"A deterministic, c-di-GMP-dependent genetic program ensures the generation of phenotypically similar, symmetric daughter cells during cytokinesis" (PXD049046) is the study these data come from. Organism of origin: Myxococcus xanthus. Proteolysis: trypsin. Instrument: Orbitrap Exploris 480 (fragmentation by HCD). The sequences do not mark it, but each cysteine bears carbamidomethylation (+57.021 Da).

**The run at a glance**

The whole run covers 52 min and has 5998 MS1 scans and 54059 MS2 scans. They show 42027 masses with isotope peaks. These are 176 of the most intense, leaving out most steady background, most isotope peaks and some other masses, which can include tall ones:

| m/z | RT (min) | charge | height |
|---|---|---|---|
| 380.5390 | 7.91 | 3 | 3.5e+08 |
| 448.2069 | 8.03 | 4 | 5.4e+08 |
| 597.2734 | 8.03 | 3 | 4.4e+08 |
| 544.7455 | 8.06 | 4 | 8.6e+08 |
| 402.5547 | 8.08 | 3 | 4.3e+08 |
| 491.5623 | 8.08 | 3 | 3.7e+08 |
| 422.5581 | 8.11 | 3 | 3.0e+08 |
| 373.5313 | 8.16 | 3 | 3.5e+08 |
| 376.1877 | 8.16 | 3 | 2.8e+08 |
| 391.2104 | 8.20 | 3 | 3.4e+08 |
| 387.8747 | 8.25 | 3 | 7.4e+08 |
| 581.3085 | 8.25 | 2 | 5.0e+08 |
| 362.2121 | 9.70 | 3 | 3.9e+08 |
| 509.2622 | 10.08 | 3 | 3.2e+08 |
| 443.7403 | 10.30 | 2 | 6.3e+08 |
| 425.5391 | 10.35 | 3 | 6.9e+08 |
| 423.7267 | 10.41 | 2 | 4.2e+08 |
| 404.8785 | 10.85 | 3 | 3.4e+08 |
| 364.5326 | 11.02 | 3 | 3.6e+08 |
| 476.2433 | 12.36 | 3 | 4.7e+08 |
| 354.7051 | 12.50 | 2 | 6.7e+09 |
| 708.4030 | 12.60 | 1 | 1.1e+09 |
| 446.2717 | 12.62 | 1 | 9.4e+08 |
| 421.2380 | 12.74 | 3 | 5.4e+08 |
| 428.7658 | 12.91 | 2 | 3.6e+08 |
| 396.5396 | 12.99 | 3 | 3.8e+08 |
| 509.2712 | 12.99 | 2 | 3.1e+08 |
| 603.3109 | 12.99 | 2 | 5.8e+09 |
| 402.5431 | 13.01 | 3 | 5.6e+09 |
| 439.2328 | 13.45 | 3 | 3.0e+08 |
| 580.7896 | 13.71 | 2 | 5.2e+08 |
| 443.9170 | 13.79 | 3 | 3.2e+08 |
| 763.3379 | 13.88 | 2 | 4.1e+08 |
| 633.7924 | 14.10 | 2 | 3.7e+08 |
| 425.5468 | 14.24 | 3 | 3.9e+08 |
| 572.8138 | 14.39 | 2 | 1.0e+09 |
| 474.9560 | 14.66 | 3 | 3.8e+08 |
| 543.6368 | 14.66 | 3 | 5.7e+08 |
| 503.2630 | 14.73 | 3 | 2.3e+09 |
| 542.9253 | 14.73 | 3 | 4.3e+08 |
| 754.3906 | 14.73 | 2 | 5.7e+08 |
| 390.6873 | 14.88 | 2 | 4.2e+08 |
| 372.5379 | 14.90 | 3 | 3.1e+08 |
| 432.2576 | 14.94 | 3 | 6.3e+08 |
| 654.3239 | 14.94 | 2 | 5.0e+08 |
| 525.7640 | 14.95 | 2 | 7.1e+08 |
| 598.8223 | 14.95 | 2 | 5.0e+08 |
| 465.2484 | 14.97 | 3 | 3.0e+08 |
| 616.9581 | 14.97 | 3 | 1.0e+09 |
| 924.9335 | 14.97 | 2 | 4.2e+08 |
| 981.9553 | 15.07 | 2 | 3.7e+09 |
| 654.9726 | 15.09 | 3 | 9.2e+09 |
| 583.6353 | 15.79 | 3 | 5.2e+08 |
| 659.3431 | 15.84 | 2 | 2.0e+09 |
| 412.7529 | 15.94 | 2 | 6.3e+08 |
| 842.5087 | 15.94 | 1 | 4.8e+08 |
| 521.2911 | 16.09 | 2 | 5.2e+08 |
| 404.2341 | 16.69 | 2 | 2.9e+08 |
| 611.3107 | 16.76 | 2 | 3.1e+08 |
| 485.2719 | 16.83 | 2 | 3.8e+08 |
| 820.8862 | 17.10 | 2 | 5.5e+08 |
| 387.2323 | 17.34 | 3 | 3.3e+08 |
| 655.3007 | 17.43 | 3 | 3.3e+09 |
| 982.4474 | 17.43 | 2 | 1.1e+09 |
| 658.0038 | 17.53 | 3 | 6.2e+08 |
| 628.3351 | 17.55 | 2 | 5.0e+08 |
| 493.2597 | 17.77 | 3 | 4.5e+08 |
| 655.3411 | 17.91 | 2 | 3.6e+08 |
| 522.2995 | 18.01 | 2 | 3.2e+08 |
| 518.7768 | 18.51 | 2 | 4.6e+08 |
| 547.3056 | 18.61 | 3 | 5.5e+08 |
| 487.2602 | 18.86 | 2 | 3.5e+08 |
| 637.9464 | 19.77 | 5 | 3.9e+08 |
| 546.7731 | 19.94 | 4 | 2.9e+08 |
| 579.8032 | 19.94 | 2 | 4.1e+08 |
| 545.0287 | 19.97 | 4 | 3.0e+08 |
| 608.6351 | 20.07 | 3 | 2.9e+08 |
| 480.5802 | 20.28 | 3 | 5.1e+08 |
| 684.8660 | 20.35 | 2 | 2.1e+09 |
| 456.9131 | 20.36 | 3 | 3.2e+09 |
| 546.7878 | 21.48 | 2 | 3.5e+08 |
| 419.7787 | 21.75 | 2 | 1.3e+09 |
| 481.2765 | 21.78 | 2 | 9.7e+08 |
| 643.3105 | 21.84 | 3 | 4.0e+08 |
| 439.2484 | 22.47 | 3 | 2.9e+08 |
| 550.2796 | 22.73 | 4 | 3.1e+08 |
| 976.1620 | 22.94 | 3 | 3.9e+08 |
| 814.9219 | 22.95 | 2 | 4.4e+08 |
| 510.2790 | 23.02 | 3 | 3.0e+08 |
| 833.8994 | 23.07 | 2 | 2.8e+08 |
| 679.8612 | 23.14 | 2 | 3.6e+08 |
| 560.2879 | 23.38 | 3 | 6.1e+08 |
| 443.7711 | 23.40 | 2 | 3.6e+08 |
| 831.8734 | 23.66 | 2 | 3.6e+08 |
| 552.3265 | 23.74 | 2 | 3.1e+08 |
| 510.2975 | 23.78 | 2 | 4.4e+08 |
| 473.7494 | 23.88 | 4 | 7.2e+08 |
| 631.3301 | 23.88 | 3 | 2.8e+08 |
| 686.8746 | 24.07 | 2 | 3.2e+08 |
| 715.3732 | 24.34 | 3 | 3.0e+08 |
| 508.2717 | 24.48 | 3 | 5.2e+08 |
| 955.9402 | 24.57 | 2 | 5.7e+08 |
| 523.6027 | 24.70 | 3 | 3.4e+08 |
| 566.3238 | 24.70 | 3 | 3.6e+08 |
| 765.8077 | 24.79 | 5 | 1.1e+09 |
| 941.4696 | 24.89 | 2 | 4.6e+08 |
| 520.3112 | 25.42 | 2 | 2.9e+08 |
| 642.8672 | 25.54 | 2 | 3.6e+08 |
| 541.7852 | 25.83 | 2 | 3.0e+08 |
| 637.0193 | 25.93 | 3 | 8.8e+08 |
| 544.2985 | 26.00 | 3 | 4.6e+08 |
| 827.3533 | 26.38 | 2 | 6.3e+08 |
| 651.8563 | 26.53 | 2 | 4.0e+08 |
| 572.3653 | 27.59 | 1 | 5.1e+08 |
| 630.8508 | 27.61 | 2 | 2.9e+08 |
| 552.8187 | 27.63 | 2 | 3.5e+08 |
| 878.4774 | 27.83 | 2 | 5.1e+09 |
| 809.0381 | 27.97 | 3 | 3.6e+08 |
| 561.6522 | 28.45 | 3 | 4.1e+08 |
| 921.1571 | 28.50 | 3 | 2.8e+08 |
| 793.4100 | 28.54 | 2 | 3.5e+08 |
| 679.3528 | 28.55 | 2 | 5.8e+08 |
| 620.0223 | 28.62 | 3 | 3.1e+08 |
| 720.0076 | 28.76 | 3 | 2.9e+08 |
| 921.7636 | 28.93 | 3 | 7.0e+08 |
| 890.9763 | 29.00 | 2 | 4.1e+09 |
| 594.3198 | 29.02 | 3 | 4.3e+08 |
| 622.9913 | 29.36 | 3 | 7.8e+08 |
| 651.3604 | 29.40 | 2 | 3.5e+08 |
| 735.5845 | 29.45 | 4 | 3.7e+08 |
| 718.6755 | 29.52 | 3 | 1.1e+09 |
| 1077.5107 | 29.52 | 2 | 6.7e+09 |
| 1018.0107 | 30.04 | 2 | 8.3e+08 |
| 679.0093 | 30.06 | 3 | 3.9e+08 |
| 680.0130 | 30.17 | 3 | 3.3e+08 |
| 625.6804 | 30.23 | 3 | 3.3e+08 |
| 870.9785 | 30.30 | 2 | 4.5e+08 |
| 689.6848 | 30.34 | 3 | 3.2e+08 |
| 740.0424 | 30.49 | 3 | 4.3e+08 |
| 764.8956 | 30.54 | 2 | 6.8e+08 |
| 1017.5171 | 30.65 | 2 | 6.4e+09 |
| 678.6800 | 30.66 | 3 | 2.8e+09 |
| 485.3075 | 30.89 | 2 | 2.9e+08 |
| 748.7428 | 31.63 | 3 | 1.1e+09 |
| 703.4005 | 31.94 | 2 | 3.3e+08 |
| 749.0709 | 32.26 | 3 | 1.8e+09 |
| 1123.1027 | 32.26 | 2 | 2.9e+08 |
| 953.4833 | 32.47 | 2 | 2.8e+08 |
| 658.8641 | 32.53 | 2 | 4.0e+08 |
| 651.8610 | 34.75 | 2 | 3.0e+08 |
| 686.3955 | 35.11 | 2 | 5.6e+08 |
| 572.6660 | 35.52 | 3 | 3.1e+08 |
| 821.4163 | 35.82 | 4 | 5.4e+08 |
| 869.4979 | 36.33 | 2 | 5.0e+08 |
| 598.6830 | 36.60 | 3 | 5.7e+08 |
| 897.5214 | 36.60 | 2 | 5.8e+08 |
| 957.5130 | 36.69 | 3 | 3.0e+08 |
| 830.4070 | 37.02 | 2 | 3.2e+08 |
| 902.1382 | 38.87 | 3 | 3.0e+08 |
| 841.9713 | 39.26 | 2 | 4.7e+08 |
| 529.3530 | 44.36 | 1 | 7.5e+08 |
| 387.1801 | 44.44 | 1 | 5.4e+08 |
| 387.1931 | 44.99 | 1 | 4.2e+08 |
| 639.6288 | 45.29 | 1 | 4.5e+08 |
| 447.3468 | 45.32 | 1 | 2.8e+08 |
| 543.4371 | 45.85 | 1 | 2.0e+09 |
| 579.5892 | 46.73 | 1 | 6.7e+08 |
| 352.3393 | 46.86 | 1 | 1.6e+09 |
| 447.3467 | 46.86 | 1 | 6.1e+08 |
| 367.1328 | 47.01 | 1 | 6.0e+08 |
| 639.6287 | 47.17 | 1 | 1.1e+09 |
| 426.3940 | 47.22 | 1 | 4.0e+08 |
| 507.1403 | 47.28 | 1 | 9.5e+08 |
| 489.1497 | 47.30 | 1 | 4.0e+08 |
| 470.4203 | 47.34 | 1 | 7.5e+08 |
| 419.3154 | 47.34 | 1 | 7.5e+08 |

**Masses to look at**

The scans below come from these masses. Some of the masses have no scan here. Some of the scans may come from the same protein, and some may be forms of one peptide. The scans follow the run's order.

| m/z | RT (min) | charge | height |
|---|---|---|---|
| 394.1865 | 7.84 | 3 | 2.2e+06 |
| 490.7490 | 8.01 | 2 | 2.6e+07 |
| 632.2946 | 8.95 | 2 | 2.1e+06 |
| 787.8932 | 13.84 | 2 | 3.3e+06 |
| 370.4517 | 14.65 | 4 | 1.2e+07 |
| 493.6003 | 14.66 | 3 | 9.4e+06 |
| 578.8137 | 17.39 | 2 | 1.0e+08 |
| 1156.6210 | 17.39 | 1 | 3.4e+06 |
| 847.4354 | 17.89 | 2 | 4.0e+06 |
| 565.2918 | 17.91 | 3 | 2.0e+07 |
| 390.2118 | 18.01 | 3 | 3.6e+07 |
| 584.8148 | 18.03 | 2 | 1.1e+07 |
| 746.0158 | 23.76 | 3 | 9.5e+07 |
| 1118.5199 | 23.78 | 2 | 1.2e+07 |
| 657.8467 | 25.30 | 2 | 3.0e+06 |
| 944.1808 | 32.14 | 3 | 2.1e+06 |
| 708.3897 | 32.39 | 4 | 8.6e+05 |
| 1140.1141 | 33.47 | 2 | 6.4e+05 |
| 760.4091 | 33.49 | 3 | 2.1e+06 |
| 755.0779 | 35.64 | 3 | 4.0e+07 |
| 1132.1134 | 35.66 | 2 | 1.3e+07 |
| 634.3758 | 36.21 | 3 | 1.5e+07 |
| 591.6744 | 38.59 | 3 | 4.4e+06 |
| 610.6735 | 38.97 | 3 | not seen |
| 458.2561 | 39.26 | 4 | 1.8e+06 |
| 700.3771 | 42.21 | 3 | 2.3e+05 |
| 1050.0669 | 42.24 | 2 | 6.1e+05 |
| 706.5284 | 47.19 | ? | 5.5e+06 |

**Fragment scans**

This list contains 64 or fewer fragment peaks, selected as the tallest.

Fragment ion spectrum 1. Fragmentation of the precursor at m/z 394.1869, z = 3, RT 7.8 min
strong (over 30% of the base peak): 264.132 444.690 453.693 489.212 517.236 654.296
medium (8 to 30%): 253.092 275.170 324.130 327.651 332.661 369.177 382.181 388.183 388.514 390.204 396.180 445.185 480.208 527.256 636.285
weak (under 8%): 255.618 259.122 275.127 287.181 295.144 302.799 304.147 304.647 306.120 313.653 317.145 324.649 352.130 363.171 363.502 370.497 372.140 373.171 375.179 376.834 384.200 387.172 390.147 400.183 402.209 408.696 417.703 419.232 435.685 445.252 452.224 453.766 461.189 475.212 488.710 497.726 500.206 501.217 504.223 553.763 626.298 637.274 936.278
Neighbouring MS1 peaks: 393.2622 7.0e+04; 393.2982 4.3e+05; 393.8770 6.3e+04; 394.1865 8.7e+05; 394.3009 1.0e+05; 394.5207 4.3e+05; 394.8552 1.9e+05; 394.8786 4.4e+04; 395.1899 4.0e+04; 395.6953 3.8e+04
Peak assignments: 253.092 -> internal-DH | 255.618 -> y5-17^2 | 259.122 -> b5^2 | 264.132 -> y5^2 | 275.170 -> y3 | 287.181 -> a3 | 324.130 -> internal-HDA | 327.651 -> b6^2 | 332.661 -> y6^2 | 373.171 -> y4-17 | 384.200 -> b4-18 | 387.172 -> b7-18^2 | 388.183 -> p-18^3 | 388.514 -> p-17^3 | 396.180 -> b7^2 | 402.209 -> b4 | 444.690 -> b8-18^2 | 445.185 -> b8-17^2 | 452.224 -> internal-HDAK | 453.693 -> b8^2 | 461.189 -> internal-HHDA | 475.212 -> y9-18^2 | 480.208 -> b9-18^2 | 489.212 -> b9^2 | 500.206 -> b5-17 | 517.236 -> b5 | 527.256 -> y5 | 626.298 -> a6 | 636.285 -> b6-18 | 637.274 -> b6-17 | 654.296 -> b6
Assignment: RGTSDHHDAKG
Confidence: 0.99
Protein: Iron-chelator utilization protein (MXAN_3639, Q1D697)

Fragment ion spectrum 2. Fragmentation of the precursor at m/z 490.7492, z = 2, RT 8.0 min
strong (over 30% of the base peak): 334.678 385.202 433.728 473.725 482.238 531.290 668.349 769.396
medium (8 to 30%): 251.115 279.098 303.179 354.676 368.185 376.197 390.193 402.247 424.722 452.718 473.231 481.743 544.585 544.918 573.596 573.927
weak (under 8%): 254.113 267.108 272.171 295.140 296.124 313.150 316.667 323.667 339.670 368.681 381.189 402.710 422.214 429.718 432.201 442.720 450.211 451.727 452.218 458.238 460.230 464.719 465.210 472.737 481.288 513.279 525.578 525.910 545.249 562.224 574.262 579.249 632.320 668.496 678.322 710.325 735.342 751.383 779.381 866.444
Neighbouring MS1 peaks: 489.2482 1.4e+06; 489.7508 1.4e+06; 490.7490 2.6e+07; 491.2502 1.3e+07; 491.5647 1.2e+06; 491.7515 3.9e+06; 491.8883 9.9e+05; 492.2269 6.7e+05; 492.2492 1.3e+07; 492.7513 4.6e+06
Peak assignments: 267.108 -> internal-HE | 295.140 -> b3-18 | 296.124 -> b3-17 | 303.179 -> y3 | 313.150 -> b3 | 334.678 -> y6^2 | 376.197 -> y7-18^2 | 385.202 -> y7^2 | 402.247 -> y4 | 422.214 -> a4 | 424.722 -> y8-18^2 | 432.201 -> b4-18 | 433.728 -> y8^2 | 450.211 -> b4 | 465.210 -> internal-PTHE | 481.743 -> p-18^2 | 482.238 -> p-17^2 | 513.279 -> y5-18 | 531.290 -> y5 | 562.224 -> b5-17 | 579.249 -> b5 | 668.349 -> y6 | 678.322 -> b6 | 751.383 -> y7-18 | 769.396 -> y7 | 866.444 -> y8
Assignment: NPTHEVAGR
Confidence: 0.99
Protein: Uncharacterized protein (MXAN_6198, Q1CZ44)

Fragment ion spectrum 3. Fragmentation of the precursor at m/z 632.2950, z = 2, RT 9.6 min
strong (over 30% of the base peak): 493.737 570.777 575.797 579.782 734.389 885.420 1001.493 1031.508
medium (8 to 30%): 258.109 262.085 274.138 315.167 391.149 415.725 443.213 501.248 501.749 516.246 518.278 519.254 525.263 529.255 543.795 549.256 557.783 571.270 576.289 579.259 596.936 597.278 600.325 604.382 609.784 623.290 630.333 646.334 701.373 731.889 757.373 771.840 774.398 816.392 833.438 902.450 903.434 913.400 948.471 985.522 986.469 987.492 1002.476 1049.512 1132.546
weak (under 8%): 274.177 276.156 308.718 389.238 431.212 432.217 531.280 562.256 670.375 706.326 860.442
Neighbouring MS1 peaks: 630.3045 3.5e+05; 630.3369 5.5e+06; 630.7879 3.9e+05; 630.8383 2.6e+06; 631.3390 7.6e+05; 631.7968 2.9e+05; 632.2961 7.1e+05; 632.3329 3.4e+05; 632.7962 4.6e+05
Peak assignments: 276.156 -> y2 | 389.238 -> y3 | 443.213 -> y7-17^2 | 501.248 -> y4-17 | 516.246 -> y8^2 | 518.278 -> y4 | 557.783 -> y9-18^2 | 623.290 -> p-18^2 | 646.334 -> y5 | 757.373 -> y6-17 | 774.398 -> y6 | 885.420 -> y7-17 | 902.450 -> y7 | 1031.508 -> y8 | 1132.546 -> y9
Assignment: MTEQQQELEK
Confidence: 0.99
Protein: Uncharacterized protein (MXAN_4430, Q1D422)

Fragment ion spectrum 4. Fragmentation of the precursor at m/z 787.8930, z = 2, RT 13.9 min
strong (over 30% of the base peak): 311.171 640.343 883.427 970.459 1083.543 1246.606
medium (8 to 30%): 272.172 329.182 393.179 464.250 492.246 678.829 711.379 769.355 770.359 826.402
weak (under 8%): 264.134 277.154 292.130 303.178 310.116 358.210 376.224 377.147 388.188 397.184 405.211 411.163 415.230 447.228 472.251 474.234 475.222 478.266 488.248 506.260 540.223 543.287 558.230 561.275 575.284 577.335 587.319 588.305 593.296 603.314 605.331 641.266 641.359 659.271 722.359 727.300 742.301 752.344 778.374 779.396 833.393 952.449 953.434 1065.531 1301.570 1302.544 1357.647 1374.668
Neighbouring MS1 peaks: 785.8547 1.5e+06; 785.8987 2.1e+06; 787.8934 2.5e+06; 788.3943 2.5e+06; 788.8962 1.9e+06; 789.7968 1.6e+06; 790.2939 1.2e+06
Peak assignments: 264.134 -> internal-QY-28 | 277.154 -> internal-YL | 292.130 -> internal-QY | 311.171 -> b3-18 | 329.182 -> b3 | 358.210 -> y3 | 393.179 -> internal-TQY | 397.184 -> internal-PAGGN | 405.211 -> internal-QYL | 415.230 -> y4 | 464.250 -> a4 | 472.251 -> y5 | 474.234 -> b4-18 | 475.222 -> b4-17 | 492.246 -> b4 | 506.260 -> internal-TQYL | 543.287 -> y6 | 577.335 -> a5 | 587.319 -> b5-18 | 588.305 -> b5-17 | 605.331 -> b5 | 640.343 -> y7 | 678.829 -> y14-18^2 | 711.379 -> y8 | 826.402 -> y9 | 883.427 -> y10 | 952.449 -> y11-18 | 953.434 -> y11-17 | 970.459 -> y11 | 1065.531 -> y12-18 | 1083.543 -> y12 | 1246.606 -> y13 | 1357.647 -> y14-17 | 1374.668 -> y14
Assignment: VTQYLSGDAPAGGNPK
Confidence: 0.99
Protein: Uncharacterized protein (MXAN_4430, Q1D422)

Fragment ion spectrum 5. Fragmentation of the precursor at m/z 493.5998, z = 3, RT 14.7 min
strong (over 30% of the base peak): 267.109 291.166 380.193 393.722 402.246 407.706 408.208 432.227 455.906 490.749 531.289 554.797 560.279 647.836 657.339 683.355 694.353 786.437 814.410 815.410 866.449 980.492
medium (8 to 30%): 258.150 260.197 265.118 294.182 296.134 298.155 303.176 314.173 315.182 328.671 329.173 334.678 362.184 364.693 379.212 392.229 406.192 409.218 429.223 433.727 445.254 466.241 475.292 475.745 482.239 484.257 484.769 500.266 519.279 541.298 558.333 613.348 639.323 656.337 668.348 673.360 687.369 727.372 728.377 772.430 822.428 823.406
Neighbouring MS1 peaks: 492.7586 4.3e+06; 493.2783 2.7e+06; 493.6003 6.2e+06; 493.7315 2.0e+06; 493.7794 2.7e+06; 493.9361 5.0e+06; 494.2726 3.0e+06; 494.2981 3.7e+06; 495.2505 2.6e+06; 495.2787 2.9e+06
Against scan 2, this peptide measures about 498.29 Da heavier. Shared peaks include scan 2's y3, y4, y5, y6, y6^2, y8 and y8^2.
Peak assignments: 303.176 -> y3 | 334.678 -> y6^2 | 402.246 -> y4 | 429.223 -> internal-WKN | 432.227 -> y11^3 | 433.727 -> y8^2 | 455.906 -> y12^3 | 466.241 -> b8-17^2 | 482.239 -> y9-17^2 | 490.749 -> y9^2 | 531.289 -> y5 | 554.797 -> y10^2 | 613.348 -> b5 | 639.323 -> y11-17^2 | 647.836 -> y11^2 | 668.348 -> y6 | 683.355 -> y12^2 | 866.449 -> y8 | 980.492 -> y9
Assignment: IAWKNPTHEVAGR
Confidence: 0.99
Protein: Uncharacterized protein (MXAN_6198, Q1CZ44)

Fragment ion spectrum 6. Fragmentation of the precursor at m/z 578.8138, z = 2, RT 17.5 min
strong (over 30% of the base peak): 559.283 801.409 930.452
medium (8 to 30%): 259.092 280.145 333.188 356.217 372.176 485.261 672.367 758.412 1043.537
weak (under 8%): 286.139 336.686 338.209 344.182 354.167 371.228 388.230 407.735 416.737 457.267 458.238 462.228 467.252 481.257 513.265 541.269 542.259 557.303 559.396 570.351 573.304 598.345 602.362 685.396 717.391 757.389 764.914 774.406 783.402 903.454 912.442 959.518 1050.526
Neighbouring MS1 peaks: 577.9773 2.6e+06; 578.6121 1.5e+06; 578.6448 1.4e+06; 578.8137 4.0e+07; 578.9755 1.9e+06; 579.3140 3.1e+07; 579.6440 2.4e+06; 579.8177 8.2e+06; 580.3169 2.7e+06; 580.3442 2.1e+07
Peak assignments: 259.092 -> internal-EE | 280.145 -> y5^2 | 333.188 -> y3 | 336.686 -> y6^2 | 338.209 -> b3-18 | 354.167 -> internal-LEE-18 | 356.217 -> b3 | 372.176 -> internal-LEE | 457.267 -> a4 | 462.228 -> y4 | 467.252 -> b4-18 | 485.261 -> b4 | 513.265 -> y9-18^2 | 541.269 -> y5-18 | 542.259 -> y5-17 | 559.283 -> y5 | 570.351 -> a5 | 598.345 -> b5 | 672.367 -> y6 | 783.402 -> y7-18 | 801.409 -> y7 | 912.442 -> y8-18 | 930.452 -> y8 | 1043.537 -> y9
Assignment: ILEELPEGTR
Confidence: 0.99
Protein: Iron-chelator utilization protein (MXAN_3639, Q1D697)
Another precursor seems to contribute: TRAEVKFEGDTLVNR/3 at m/z 578.98, with 388.230 -> y3 | 458.238 -> b4 | 557.303 -> b5 | 602.362 -> y5 | 685.396 -> b6 | 717.391 -> y6 | 774.406 -> y7 | 903.454 -> y8 | 1050.526 -> y9

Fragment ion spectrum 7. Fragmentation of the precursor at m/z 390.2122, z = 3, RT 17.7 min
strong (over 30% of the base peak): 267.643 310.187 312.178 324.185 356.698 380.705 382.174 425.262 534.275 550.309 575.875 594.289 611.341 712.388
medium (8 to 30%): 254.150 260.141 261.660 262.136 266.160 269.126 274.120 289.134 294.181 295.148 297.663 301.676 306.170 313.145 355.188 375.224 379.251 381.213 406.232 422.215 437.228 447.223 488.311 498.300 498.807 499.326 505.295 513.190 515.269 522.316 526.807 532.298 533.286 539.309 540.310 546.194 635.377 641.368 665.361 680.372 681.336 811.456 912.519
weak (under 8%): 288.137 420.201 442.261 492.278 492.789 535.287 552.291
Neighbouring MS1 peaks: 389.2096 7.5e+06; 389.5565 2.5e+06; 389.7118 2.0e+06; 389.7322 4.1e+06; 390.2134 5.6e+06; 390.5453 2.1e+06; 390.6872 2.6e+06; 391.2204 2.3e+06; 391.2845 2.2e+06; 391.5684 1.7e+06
Peak assignments: 295.148 -> y2-17 | 297.663 -> y4-17^2 | 306.170 -> y4^2 | 312.178 -> y2 | 356.698 -> y5^2 | 406.232 -> y6^2 | 425.262 -> y3 | 437.228 -> internal-WLH | 492.278 -> y8^2 | 611.341 -> y4 | 712.388 -> y5 | 811.456 -> y6
Assignment: ANATVTWLHR
Confidence: 0.99
Protein: Iron-chelator utilization protein (MXAN_3639, Q1D697)

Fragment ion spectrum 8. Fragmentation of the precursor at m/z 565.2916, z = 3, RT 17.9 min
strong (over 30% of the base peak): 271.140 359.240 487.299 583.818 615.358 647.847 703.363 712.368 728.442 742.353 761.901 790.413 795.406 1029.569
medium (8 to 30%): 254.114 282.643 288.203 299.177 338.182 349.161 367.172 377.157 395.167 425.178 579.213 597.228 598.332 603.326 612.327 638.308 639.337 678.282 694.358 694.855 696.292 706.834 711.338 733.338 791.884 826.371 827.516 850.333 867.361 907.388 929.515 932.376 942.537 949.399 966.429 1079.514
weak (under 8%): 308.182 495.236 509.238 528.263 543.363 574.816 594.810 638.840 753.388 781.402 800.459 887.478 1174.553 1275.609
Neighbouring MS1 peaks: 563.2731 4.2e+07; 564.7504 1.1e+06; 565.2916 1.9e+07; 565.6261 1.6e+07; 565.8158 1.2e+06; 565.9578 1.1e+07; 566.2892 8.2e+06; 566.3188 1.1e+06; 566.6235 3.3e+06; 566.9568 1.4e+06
Peak assignments: 254.114 -> b3-17 | 271.140 -> b3 | 288.203 -> y2 | 308.182 -> y5^2 | 359.240 -> y3 | 395.167 -> internal-EAGH | 425.178 -> b9-18^2 | 487.299 -> y4 | 574.816 -> y10-18^2 | 583.818 -> y10^2 | 598.332 -> y5-17 | 603.326 -> y11-18^2 | 612.327 -> y11^2 | 615.358 -> y5 | 638.840 -> y12-18^2 | 639.337 -> y12-17^2 | 647.847 -> y12^2 | 703.363 -> y13-18^2 | 712.368 -> y13^2 | 728.442 -> y6 | 753.388 -> y14-17^2 | 761.901 -> y14^2 | 781.402 -> y15-18^2 | 790.413 -> y15^2 | 827.516 -> y7 | 850.333 -> b9-17 | 867.361 -> b9 | 942.537 -> y8 | 949.399 -> b10-17 | 966.429 -> b10 | 1029.569 -> y9 | 1079.514 -> b11
Assignment: NGVEAGHSDVLQQAIR
Confidence: 0.99
Protein: Iron-chelator utilization protein (MXAN_3639, Q1D697)

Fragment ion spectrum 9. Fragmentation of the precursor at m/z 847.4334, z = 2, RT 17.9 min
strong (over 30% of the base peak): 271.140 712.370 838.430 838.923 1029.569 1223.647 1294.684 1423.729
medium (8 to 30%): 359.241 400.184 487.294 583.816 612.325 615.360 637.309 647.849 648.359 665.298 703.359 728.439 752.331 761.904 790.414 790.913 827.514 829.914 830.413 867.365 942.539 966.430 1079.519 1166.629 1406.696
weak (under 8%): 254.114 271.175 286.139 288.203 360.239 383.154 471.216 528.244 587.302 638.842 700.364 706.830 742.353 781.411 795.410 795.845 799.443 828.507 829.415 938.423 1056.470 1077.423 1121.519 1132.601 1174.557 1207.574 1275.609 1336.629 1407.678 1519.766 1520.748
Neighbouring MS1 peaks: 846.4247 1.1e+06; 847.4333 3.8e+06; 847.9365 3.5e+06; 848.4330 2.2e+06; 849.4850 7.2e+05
The same neutral mass as scan 8, in a different charge state and at about the same time. Recurring here: that scan's y8, y9, y10^2, y11^2, y12^2, y13^2, y14^2 and y15^2.
Peak assignments: 254.114 -> b3-17 | 271.140 -> b3 | 271.175 -> y2-17 | 286.139 -> internal-GVE | 288.203 -> y2 | 359.241 -> y3 | 383.154 -> b4-17 | 400.184 -> b4 | 471.216 -> b5 | 487.294 -> y4 | 528.244 -> b6 | 583.816 -> y10^2 | 612.325 -> y11^2 | 615.360 -> y5 | 637.309 -> a7 | 638.842 -> y12-18^2 | 647.849 -> y12^2 | 665.298 -> b7 | 703.359 -> y13-18^2 | 712.370 -> y13^2 | 728.439 -> y6 | 752.331 -> b8 | 761.904 -> y14^2 | 781.411 -> y15-18^2 | 790.414 -> y15^2 | 790.913 -> y15^2 iso1 | 827.514 -> y7 | 838.430 -> p-18^2 | 838.923 -> p-17^2 | 867.365 -> b9 | 942.539 -> y8 | 966.430 -> b10 | 1029.569 -> y9 | 1079.519 -> b11 | 1166.629 -> y10 | 1207.574 -> b12 | 1223.647 -> y11 | 1294.684 -> y12 | 1406.696 -> y13-17 | 1423.729 -> y13 | 1519.766 -> b15
Assignment: NGVEAGHSDVLQQAIR
Confidence: 0.99
Protein: Iron-chelator utilization protein (MXAN_3639, Q1D697)

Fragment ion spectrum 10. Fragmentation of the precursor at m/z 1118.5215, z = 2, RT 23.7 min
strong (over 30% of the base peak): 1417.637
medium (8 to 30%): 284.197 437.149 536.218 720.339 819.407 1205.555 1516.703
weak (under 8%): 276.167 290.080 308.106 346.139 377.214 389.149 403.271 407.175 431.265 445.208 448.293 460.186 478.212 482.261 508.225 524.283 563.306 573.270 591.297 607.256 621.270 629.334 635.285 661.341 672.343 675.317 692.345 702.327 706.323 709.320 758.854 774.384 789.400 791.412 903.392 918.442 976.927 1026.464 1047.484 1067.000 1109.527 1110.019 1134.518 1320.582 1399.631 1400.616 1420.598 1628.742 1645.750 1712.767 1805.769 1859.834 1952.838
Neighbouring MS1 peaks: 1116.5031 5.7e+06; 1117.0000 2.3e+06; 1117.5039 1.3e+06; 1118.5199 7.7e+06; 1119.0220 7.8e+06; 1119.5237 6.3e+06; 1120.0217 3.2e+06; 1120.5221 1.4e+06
Peak assignments: 276.167 -> y2 | 284.197 -> b3 | 290.080 -> internal-CE | 308.106 -> internal-FC | 377.214 -> y3 | 389.149 -> internal-CEV | 403.271 -> a4 | 407.175 -> internal-VFC | 431.265 -> b4 | 437.149 -> internal-FCE | 524.283 -> y4 | 536.218 -> internal-VFCE | 591.297 -> b5 | 661.341 -> y5 | 692.345 -> a6 | 702.327 -> b6-18 | 709.320 -> y12^2 | 720.339 -> b6 | 758.854 -> y13^2 | 789.400 -> y6 | 791.412 -> a7 | 819.407 -> b7 | 903.392 -> y15^2 | 918.442 -> y7 | 976.927 -> y16^2 | 1026.464 -> y17^2 | 1047.484 -> y8 | 1134.518 -> y9 | 1205.555 -> y10 | 1320.582 -> y11 | 1399.631 -> y12-18 | 1400.616 -> y12-17 | 1417.637 -> y12 | 1516.703 -> y13 | 1645.750 -> y14 | 1712.767 -> b15 | 1805.769 -> y15 | 1859.834 -> b16 | 1952.838 -> y16
Assignment: AIVFCEVPDASEEQHFTTR
Confidence: 0.99
Protein: Iron-chelator utilization protein (MXAN_3639, Q1D697)

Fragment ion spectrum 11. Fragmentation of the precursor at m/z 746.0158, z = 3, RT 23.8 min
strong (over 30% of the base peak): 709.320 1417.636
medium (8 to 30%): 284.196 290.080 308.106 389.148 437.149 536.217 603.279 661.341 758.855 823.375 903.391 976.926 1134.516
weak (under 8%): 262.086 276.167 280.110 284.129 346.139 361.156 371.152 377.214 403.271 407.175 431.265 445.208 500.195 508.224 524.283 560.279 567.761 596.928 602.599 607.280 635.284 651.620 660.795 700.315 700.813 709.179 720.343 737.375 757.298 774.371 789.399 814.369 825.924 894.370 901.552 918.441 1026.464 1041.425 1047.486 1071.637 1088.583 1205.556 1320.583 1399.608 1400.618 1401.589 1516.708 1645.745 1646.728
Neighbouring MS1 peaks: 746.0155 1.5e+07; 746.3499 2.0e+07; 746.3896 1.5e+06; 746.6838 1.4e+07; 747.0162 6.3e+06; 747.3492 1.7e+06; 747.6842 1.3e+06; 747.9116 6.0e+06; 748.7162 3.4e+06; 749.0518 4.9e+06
Same neutral mass as scan 10, at another charge and at about the same time. Shared peaks include that scan's y12, y12^2, y13, y13^2, y14, y15^2, y16^2 and y17^2.
Peak assignments: 262.086 -> internal-CE-28 | 276.167 -> y2 | 280.110 -> internal-FC-28 | 284.196 -> b3 | 290.080 -> internal-CE | 308.106 -> internal-FC | 377.214 -> y3 | 389.148 -> internal-CEV | 403.271 -> a4 | 407.175 -> internal-VFC | 431.265 -> b4 | 437.149 -> internal-FCE | 500.195 -> internal-PDASE | 524.283 -> y4 | 536.217 -> internal-VFCE | 567.761 -> y9^2 | 603.279 -> y10^2 | 651.620 -> y16^3 | 660.795 -> y11^2 | 661.341 -> y5 | 700.315 -> y12-18^2 | 700.813 -> y12-17^2 | 709.320 -> y12^2 | 720.343 -> b6 | 758.855 -> y13^2 | 789.399 -> y6 | 814.369 -> y14-18^2 | 823.375 -> y14^2 | 903.391 -> y15^2 | 918.441 -> y7 | 976.926 -> y16^2 | 1026.464 -> y17^2 | 1047.486 -> y8 | 1134.516 -> y9 | 1205.556 -> y10 | 1320.583 -> y11 | 1400.618 -> y12-17 | 1417.636 -> y12 | 1516.708 -> y13 | 1645.745 -> y14
Assignment: AIVFCEVPDASEEQHFTTR
Confidence: 0.99
Protein: Iron-chelator utilization protein (MXAN_3639, Q1D697)

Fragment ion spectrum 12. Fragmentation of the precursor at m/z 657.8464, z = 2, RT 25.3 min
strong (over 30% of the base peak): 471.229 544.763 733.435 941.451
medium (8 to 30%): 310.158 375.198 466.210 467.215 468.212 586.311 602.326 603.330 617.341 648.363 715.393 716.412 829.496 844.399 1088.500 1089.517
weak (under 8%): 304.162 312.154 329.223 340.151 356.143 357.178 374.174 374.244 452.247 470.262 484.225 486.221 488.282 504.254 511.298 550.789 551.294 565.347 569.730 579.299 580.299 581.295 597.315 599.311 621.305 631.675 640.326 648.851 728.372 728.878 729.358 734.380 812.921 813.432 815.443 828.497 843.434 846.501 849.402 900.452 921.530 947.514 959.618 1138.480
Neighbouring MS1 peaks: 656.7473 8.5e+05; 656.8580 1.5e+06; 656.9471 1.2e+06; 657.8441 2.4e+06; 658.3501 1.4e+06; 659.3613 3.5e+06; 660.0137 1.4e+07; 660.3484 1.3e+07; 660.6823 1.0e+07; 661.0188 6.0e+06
Peak assignments: 356.143 -> internal-PEE | 374.174 -> internal-FPE | 374.244 -> b3 | 471.229 -> y6^2 | 544.763 -> y7^2 | 586.311 -> y3 | 844.399 -> y5 | 941.451 -> y6
Assignment: LLFPEEGK[Biotin]R
Confidence: 0.85
Next best: something unlisted, probability 0.15
Protein: Iron-chelator utilization protein (MXAN_3639, Q1D697)

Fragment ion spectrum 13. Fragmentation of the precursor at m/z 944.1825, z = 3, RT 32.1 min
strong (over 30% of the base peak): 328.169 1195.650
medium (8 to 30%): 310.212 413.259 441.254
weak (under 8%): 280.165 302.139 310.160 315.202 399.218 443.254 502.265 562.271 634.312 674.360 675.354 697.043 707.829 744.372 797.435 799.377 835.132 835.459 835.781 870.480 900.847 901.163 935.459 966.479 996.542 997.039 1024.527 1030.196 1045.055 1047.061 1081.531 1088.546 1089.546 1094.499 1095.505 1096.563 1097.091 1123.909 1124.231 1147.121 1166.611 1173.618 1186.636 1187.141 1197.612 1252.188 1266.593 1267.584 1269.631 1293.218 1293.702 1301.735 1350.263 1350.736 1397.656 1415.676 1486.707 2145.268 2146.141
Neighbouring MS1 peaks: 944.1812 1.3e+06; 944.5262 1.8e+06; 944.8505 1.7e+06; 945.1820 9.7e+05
Peak assignments: 310.160 -> b3-18 | 310.212 -> internal-PVI | 328.169 -> b3 | 413.259 -> a4 | 441.254 -> b4 | 835.132 -> y21^3 | 835.459 -> y21^3 iso1 | 996.542 -> y16^2 | 997.039 -> y16^2 iso1 | 1047.061 -> y17^2 | 1147.121 -> y19^2 | 1186.636 -> y20-18^2 | 1187.141 -> b20^2 | 1195.650 -> y20^2 | 1252.188 -> y21^2 | 1266.593 -> y9-17 | 1301.735 -> y22^2 | 1350.263 -> y23^2
Assignment: MPVIPTVTPTGLVLKEGERK[Biotin]PDAR
Confidence: 0.30
Next best: something unlisted, probability 0.70
Protein: Iron-chelator utilization protein (MXAN_3639, Q1D697), if the peptide is right

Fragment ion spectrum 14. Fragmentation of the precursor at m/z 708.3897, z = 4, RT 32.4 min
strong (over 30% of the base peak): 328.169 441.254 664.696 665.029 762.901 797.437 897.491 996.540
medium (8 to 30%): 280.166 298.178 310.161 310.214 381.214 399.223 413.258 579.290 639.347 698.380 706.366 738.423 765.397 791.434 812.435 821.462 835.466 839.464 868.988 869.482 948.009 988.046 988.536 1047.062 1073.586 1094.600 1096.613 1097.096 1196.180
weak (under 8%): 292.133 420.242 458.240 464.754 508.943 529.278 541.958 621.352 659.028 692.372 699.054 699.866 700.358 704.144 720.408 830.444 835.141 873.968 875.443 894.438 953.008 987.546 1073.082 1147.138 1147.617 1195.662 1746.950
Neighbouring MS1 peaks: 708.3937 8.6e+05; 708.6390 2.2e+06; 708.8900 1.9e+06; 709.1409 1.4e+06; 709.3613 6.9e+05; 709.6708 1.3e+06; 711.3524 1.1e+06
Peak assignments: 280.166 -> internal-PTV-18 | 298.178 -> internal-PTV | 310.161 -> b3-18 | 310.214 -> internal-PVI | 328.169 -> b3 | 399.223 -> internal-PTVT | 413.258 -> a4 | 441.254 -> b4 | 458.240 -> y4 | 464.754 -> y8^2 | 508.943 -> y11^3 | 529.278 -> y9^2 | 541.958 -> y12^3 | 621.352 -> b6-18 | 639.347 -> b6 | 664.696 -> y16^3 | 665.029 -> y16^3 iso1 | 698.380 -> y17^3 | 704.144 -> p-17^4 | 706.366 -> y10^2 | 720.408 -> b7-18 | 738.423 -> b7 | 762.901 -> y11^2 | 797.437 -> y20^3 | 812.435 -> y12^2 | 821.462 -> b8-18 | 835.141 -> y21^3 | 839.464 -> b8 | 868.988 -> y13^2 | 869.482 -> y13^2 iso1 | 897.491 -> y14^2 | 948.009 -> y15^2 | 987.546 -> y16-18^2 | 988.046 -> y16-18^2 iso1 | 996.540 -> y16^2 | 1047.062 -> y17^2 | 1094.600 -> b11 | 1096.613 -> y18^2 | 1147.138 -> y19^2 | 1195.662 -> y20^2
Assignment: MPVIPTVTPTGLVLK[Biotin]EGERKPDAR
Confidence: 0.90
Protein: Iron-chelator utilization protein (MXAN_3639, Q1D697)

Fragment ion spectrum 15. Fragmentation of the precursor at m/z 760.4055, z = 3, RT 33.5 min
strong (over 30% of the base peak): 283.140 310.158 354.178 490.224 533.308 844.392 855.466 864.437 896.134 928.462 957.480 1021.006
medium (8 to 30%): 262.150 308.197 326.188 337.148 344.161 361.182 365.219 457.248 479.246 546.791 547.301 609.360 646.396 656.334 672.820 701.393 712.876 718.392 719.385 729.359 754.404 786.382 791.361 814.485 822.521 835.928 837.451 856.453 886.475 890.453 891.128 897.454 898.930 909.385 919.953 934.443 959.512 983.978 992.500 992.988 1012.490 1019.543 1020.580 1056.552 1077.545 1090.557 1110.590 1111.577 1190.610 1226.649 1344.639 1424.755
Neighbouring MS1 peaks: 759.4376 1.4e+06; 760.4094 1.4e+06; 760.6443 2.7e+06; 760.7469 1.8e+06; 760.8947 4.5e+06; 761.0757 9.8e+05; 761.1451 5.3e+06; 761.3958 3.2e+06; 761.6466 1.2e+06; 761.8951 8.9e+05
Peak assignments: 344.161 -> b3 | 361.182 -> y3 | 457.248 -> b4 | 479.246 -> y6^2 | 490.224 -> y4 | 712.876 -> y11^2 | 754.404 -> b7 | 837.451 -> b8-18 | 844.392 -> y5 | 855.466 -> b8 | 957.480 -> y6 | 959.512 -> y16-18^2 | 1056.552 -> y7 | 1110.590 -> b11 | 1226.649 -> y9 | 1424.755 -> y11
Assignment: M[Oxidation]PVIPTVTPTGLVLK[Biotin]EGER
Confidence: 0.85
Next best: something unlisted, probability 0.15
Protein: Iron-chelator utilization protein (MXAN_3639, Q1D697)

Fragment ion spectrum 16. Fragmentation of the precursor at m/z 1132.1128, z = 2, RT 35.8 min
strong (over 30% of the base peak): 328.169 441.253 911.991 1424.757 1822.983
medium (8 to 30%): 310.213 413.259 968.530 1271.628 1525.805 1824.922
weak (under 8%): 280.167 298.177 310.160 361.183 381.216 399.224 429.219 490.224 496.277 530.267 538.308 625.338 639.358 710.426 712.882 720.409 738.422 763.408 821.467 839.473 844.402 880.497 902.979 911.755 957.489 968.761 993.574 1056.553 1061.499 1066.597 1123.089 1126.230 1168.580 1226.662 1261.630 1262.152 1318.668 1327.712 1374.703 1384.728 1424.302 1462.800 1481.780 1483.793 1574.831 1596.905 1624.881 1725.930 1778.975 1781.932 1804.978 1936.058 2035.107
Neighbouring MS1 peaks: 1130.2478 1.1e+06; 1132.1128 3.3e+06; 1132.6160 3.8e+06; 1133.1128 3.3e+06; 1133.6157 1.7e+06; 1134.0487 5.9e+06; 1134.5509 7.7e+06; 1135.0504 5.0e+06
Relative to scan 15, the neutral mass is about 15.98 Da lighter. Recurring here: that scan's y3, y4, y5, y6, y7, y9, y11 and y11^2. Moved by the same mass: that scan's b3 to 328.169, b4 to 441.253, b7 to 738.422, b8 to 839.473.
Peak assignments: 280.167 -> internal-PTV-18 | 298.177 -> internal-PTV | 310.160 -> b3-18 | 310.213 -> internal-PVI | 328.169 -> b3 | 361.183 -> y3 | 399.224 -> internal-PTVT | 413.259 -> a4 | 441.253 -> b4 | 490.224 -> y4 | 496.277 -> internal-PTVTP | 538.308 -> b5 | 639.358 -> b6 | 710.426 -> a7 | 712.882 -> y11^2 | 720.409 -> b7-18 | 738.422 -> b7 | 763.408 -> y12^2 | 821.467 -> b8-18 | 839.473 -> b8 | 844.402 -> y5 | 902.979 -> y15-18^2 | 911.991 -> y15^2 | 957.489 -> y6 | 968.530 -> y16^2 | 1056.553 -> y7 | 1066.597 -> y18^2 | 1226.662 -> y9 | 1327.712 -> y10 | 1424.757 -> y11 | 1525.805 -> y12 | 1624.881 -> y13 | 1725.930 -> y14 | 1804.978 -> y15-18 | 1822.983 -> y15 | 1936.058 -> y16 | 2035.107 -> y17
Assignment: MPVIPTVTPTGLVLK[Biotin]EGER
Confidence: 0.90
Protein: Iron-chelator utilization protein (MXAN_3639, Q1D697)

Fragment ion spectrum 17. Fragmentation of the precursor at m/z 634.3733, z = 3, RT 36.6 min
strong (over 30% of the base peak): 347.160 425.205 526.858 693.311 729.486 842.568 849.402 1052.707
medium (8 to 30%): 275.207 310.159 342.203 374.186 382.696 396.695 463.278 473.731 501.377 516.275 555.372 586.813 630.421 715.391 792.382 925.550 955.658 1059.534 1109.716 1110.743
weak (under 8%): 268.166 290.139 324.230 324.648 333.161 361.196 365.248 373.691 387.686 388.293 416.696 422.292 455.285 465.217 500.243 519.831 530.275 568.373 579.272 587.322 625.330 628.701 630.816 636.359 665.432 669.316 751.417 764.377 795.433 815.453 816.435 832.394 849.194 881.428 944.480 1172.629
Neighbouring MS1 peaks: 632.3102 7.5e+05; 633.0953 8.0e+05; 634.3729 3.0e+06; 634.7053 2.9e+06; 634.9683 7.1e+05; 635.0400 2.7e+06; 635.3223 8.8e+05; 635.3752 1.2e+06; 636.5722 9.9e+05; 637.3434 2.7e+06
Peak assignments: 268.166 -> internal-GPL | 275.207 -> y2 | 290.139 -> b3^2 | 324.230 -> internal-PLL | 342.203 -> internal-LVE | 347.160 -> b4^2 | 365.248 -> y6^2 | 387.686 -> b5-18^2 | 388.293 -> y3 | 396.695 -> b5^2 | 416.696 -> b6-17^2 | 425.205 -> b6^2 | 455.285 -> internal-LLVE | 465.217 -> b7-17^2 | 473.731 -> b7^2 | 501.377 -> y4 | 526.858 -> y9^2 | 530.275 -> b8^2 | 555.372 -> y10^2 | 579.272 -> b3 | 586.813 -> b9^2 | 628.701 -> p-17^3 | 630.421 -> y5 | 636.359 -> b10^2 | 693.311 -> b4 | 729.486 -> y6 | 792.382 -> b5 | 842.568 -> y7 | 849.402 -> b6 | 955.658 -> y8 | 1052.707 -> y9 | 1059.534 -> b8 | 1109.716 -> y10 | 1172.629 -> b9
Assignment: HSK[Biotin]NVGPLLVELLKK
Confidence: 0.80
Next best: something unlisted, probability 0.20
Protein: Uncharacterized protein (MXAN_4430, Q1D422), if the peptide is right

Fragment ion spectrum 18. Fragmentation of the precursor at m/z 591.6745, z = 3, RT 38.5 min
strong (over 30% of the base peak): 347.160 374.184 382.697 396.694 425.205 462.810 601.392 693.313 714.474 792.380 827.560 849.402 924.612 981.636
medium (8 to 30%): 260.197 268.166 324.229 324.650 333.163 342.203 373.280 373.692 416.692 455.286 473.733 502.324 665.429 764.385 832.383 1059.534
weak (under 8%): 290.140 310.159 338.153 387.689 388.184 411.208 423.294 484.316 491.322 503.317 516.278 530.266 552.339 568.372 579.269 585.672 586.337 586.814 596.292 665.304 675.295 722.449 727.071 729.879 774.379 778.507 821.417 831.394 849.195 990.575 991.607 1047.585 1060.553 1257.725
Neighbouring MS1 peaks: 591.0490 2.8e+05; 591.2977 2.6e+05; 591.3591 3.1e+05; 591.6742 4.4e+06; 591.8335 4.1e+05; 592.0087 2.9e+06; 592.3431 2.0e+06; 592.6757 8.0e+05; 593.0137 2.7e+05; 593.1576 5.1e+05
Peak assignments: 260.197 -> y2 | 268.166 -> internal-GPL | 290.140 -> b3^2 | 324.229 -> internal-PLL | 338.153 -> b4-18^2 | 342.203 -> internal-LVE | 347.160 -> b4^2 | 373.280 -> y3 | 387.689 -> b5-18^2 | 388.184 -> b5-17^2 | 396.694 -> b5^2 | 416.692 -> b6-17^2 | 423.294 -> internal-PLLV | 425.205 -> b6^2 | 455.286 -> internal-LLVE | 462.810 -> y8^2 | 473.733 -> b7^2 | 484.316 -> y4-18 | 491.322 -> y9^2 | 502.324 -> y4 | 552.339 -> internal-PLLVE | 579.269 -> b3 | 585.672 -> p-18^3 | 586.814 -> b9^2 | 601.392 -> y5 | 693.313 -> b4 | 714.474 -> y6 | 764.385 -> a5 | 774.379 -> b5-18 | 792.380 -> b5 | 827.560 -> y7 | 831.394 -> b6-18 | 832.383 -> b6-17 | 849.402 -> b6 | 924.612 -> y8 | 981.636 -> y9 | 1059.534 -> b8
Assignment: HSK[Biotin]NVGPLLVELLK
Confidence: 0.90
Protein: Uncharacterized protein (MXAN_4430, Q1D422)

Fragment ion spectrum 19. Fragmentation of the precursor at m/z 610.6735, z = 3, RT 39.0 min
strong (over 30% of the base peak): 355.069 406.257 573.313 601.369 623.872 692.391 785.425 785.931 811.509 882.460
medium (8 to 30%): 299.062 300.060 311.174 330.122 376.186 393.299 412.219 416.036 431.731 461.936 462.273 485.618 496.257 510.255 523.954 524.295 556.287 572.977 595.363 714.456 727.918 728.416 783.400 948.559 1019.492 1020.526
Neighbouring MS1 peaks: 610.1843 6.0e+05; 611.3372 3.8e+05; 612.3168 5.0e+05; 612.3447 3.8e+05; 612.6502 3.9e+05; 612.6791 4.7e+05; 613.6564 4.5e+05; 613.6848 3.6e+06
Peak assignments: 376.186 -> b3 | 406.257 -> y7^2 | 510.255 -> b10^2 | 523.954 -> y15^3 | 572.977 -> y16^3 | 573.313 -> y16^3 iso1 | 595.363 -> y11^2 | 601.369 -> y5 | 623.872 -> y12^2 | 692.391 -> y13^2 | 714.456 -> y6 | 727.918 -> y14^2 | 728.416 -> y14^2 iso1 | 785.425 -> y15^2 | 785.931 -> y15^2 iso1 | 811.509 -> y7 | 882.460 -> b9 | 948.559 -> y8 | 1019.492 -> b10
Assignment: LFDAHGLGAHPLAELLR
Confidence: 0.99
Protein: Uncharacterized protein (MXAN_6198, Q1CZ44)

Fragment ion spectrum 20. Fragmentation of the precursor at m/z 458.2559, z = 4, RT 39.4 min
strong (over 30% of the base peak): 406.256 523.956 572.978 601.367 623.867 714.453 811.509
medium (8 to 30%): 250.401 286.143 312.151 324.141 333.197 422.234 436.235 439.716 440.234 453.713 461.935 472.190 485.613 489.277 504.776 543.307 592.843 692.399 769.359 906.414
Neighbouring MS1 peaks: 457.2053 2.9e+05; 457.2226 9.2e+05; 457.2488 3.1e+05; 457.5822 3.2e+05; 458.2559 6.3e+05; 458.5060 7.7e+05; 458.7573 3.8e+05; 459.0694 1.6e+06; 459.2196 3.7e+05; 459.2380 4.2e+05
Same neutral mass as scan 19, at another charge and at about the same time. Recurring here: that scan's y5, y6, y7, y7^2, y12^2, y13^2, y15^3 and y16^3.
Peak assignments: 312.151 -> b6-18^2 | 406.256 -> y7^2 | 461.935 -> y13^3 | 485.613 -> y14^3 | 523.956 -> y15^3 | 572.978 -> y16^3 | 601.367 -> y5 | 623.867 -> y12^2 | 692.399 -> y13^2 | 714.453 -> y6 | 811.509 -> y7
Assignment: LFDAHGLGAHPLAELLR
Confidence: 0.99
Protein: Uncharacterized protein (MXAN_6198, Q1CZ44)

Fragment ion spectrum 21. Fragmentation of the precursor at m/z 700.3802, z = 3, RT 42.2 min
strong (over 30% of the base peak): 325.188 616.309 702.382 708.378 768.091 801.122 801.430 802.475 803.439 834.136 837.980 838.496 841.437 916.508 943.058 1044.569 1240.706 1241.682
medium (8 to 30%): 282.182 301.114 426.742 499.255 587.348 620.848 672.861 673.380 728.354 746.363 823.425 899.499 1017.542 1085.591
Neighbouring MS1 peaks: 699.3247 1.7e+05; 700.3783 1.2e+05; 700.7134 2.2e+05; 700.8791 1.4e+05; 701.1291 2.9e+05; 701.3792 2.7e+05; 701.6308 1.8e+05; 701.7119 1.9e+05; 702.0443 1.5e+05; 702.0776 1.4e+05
Peak assignments: 325.188 -> internal-PVQ | 587.348 -> y5 | 620.848 -> y11^2 | 702.382 -> y6 | 728.354 -> b7-18 | 746.363 -> b7 | 803.439 -> y7 | 841.437 -> b8-18 | 899.499 -> y8-17 | 916.508 -> y8 | 1044.569 -> y9 | 1240.706 -> y11
Assignment: TTTDVDLLPVQLTDALLDR
Confidence: 0.90
Protein: ImpG/VasA (BHS09_23835, A0AAE6G320)

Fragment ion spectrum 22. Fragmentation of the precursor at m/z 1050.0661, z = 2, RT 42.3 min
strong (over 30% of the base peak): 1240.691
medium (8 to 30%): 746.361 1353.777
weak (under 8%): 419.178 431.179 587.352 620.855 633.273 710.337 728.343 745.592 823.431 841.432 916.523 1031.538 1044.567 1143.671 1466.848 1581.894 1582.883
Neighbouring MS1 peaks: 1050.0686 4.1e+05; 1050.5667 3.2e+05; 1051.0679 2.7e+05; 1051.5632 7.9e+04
Same neutral mass as scan 21, in a different charge state and at about the same time. The peaks in common include scan 21's b7, y5, y8, y9, y11 and y11^2.
Peak assignments: 419.178 -> b4 | 431.179 -> internal-TDVD | 587.352 -> y5 | 620.855 -> y11^2 | 633.273 -> b6 | 728.343 -> b7-18 | 746.361 -> b7 | 841.432 -> b8-18 | 916.523 -> y8 | 1044.567 -> y9 | 1240.691 -> y11 | 1353.777 -> y12 | 1466.848 -> y13 | 1581.894 -> y14
Assignment: TTTDVDLLPVQLTDALLDR
Confidence: 0.90
Protein: ImpG/VasA (BHS09_23835, A0AAE6G320)

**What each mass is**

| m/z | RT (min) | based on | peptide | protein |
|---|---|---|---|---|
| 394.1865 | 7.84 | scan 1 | RGTSDHHDAKG | Iron-chelator utilization protein (Q1D697) |
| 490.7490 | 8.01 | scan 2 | NPTHEVAGR | Uncharacterized protein (Q1CZ44) |
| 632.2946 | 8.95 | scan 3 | MTEQQQELEK | Uncharacterized protein (Q1D422) |
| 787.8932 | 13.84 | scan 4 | VTQYLSGDAPAGGNPK | Uncharacterized protein (Q1D422) |
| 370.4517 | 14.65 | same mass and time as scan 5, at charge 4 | IAWKNPTHEVAGR | Uncharacterized protein (Q1CZ44) |
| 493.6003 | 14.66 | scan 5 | IAWKNPTHEVAGR | Uncharacterized protein (Q1CZ44) |
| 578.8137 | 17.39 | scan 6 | ILEELPEGTR | Iron-chelator utilization protein (Q1D697) |
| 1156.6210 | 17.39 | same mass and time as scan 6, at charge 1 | ILEELPEGTR | Iron-chelator utilization protein (Q1D697) |
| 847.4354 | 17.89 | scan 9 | NGVEAGHSDVLQQAIR | Iron-chelator utilization protein (Q1D697) |
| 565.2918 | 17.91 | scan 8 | NGVEAGHSDVLQQAIR | Iron-chelator utilization protein (Q1D697) |
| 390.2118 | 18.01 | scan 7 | ANATVTWLHR | Iron-chelator utilization protein (Q1D697) |
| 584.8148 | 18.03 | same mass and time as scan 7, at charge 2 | ANATVTWLHR | Iron-chelator utilization protein (Q1D697) |
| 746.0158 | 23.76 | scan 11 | AIVFCEVPDASEEQHFTTR | Iron-chelator utilization protein (Q1D697) |
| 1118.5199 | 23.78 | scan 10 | AIVFCEVPDASEEQHFTTR | Iron-chelator utilization protein (Q1D697) |
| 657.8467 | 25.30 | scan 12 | LLFPEEGK[Biotin]R | Iron-chelator utilization protein (Q1D697) |
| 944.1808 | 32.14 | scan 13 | MPVIPTVTPTGLVLKEGERK[Biotin]PDAR (only a guess) | Iron-chelator utilization protein (Q1D697), if the peptide is right |
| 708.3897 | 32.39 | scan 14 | MPVIPTVTPTGLVLK[Biotin]EGERKPDAR | Iron-chelator utilization protein (Q1D697) |
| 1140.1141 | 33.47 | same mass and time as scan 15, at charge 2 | M[Oxidation]PVIPTVTPTGLVLK[Biotin]EGER | Iron-chelator utilization protein (Q1D697) |
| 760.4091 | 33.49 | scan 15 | M[Oxidation]PVIPTVTPTGLVLK[Biotin]EGER | Iron-chelator utilization protein (Q1D697) |
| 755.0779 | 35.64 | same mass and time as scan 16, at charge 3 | MPVIPTVTPTGLVLK[Biotin]EGER | Iron-chelator utilization protein (Q1D697) |
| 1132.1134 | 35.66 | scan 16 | MPVIPTVTPTGLVLK[Biotin]EGER | Iron-chelator utilization protein (Q1D697) |
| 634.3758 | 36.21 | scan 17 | HSK[Biotin]NVGPLLVELLKK (uncertain) | Uncharacterized protein (Q1D422), if the peptide is right |
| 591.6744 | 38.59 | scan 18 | HSK[Biotin]NVGPLLVELLK | Uncharacterized protein (Q1D422) |
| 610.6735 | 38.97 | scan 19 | LFDAHGLGAHPLAELLR | Uncharacterized protein (Q1CZ44) |
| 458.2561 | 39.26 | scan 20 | LFDAHGLGAHPLAELLR | Uncharacterized protein (Q1CZ44) |
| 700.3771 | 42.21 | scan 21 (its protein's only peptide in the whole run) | TTTDVDLLPVQLTDALLDR | ImpG/VasA (A0AAE6G320) (rests on one peptide) |
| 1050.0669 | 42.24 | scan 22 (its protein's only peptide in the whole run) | TTTDVDLLPVQLTDALLDR | ImpG/VasA (A0AAE6G320) (rests on one peptide) |
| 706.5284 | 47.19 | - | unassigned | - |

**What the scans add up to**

- Scans 1, 6, 7, 8, 9, 10, 11, 12, 14, 15 and 16: 8 peptides of Iron-chelator utilization protein (MXAN_3639, Q1D697). These scans cover residues 57-89, 161-215 and 261-271 of its 271 residues. Scan 13 may belong here too.
- Scans 2, 5, 19 and 20: 3 peptides of Uncharacterized protein (MXAN_6198, Q1CZ44). These scans cover residues 437-466 of its 471 residues.
- Scans 3, 4 and 18: 3 peptides of Uncharacterized protein (MXAN_4430, Q1D422). These scans cover residues 1-10, 146-159 and 180-195 of its 367 residues. Scan 17 may belong here too.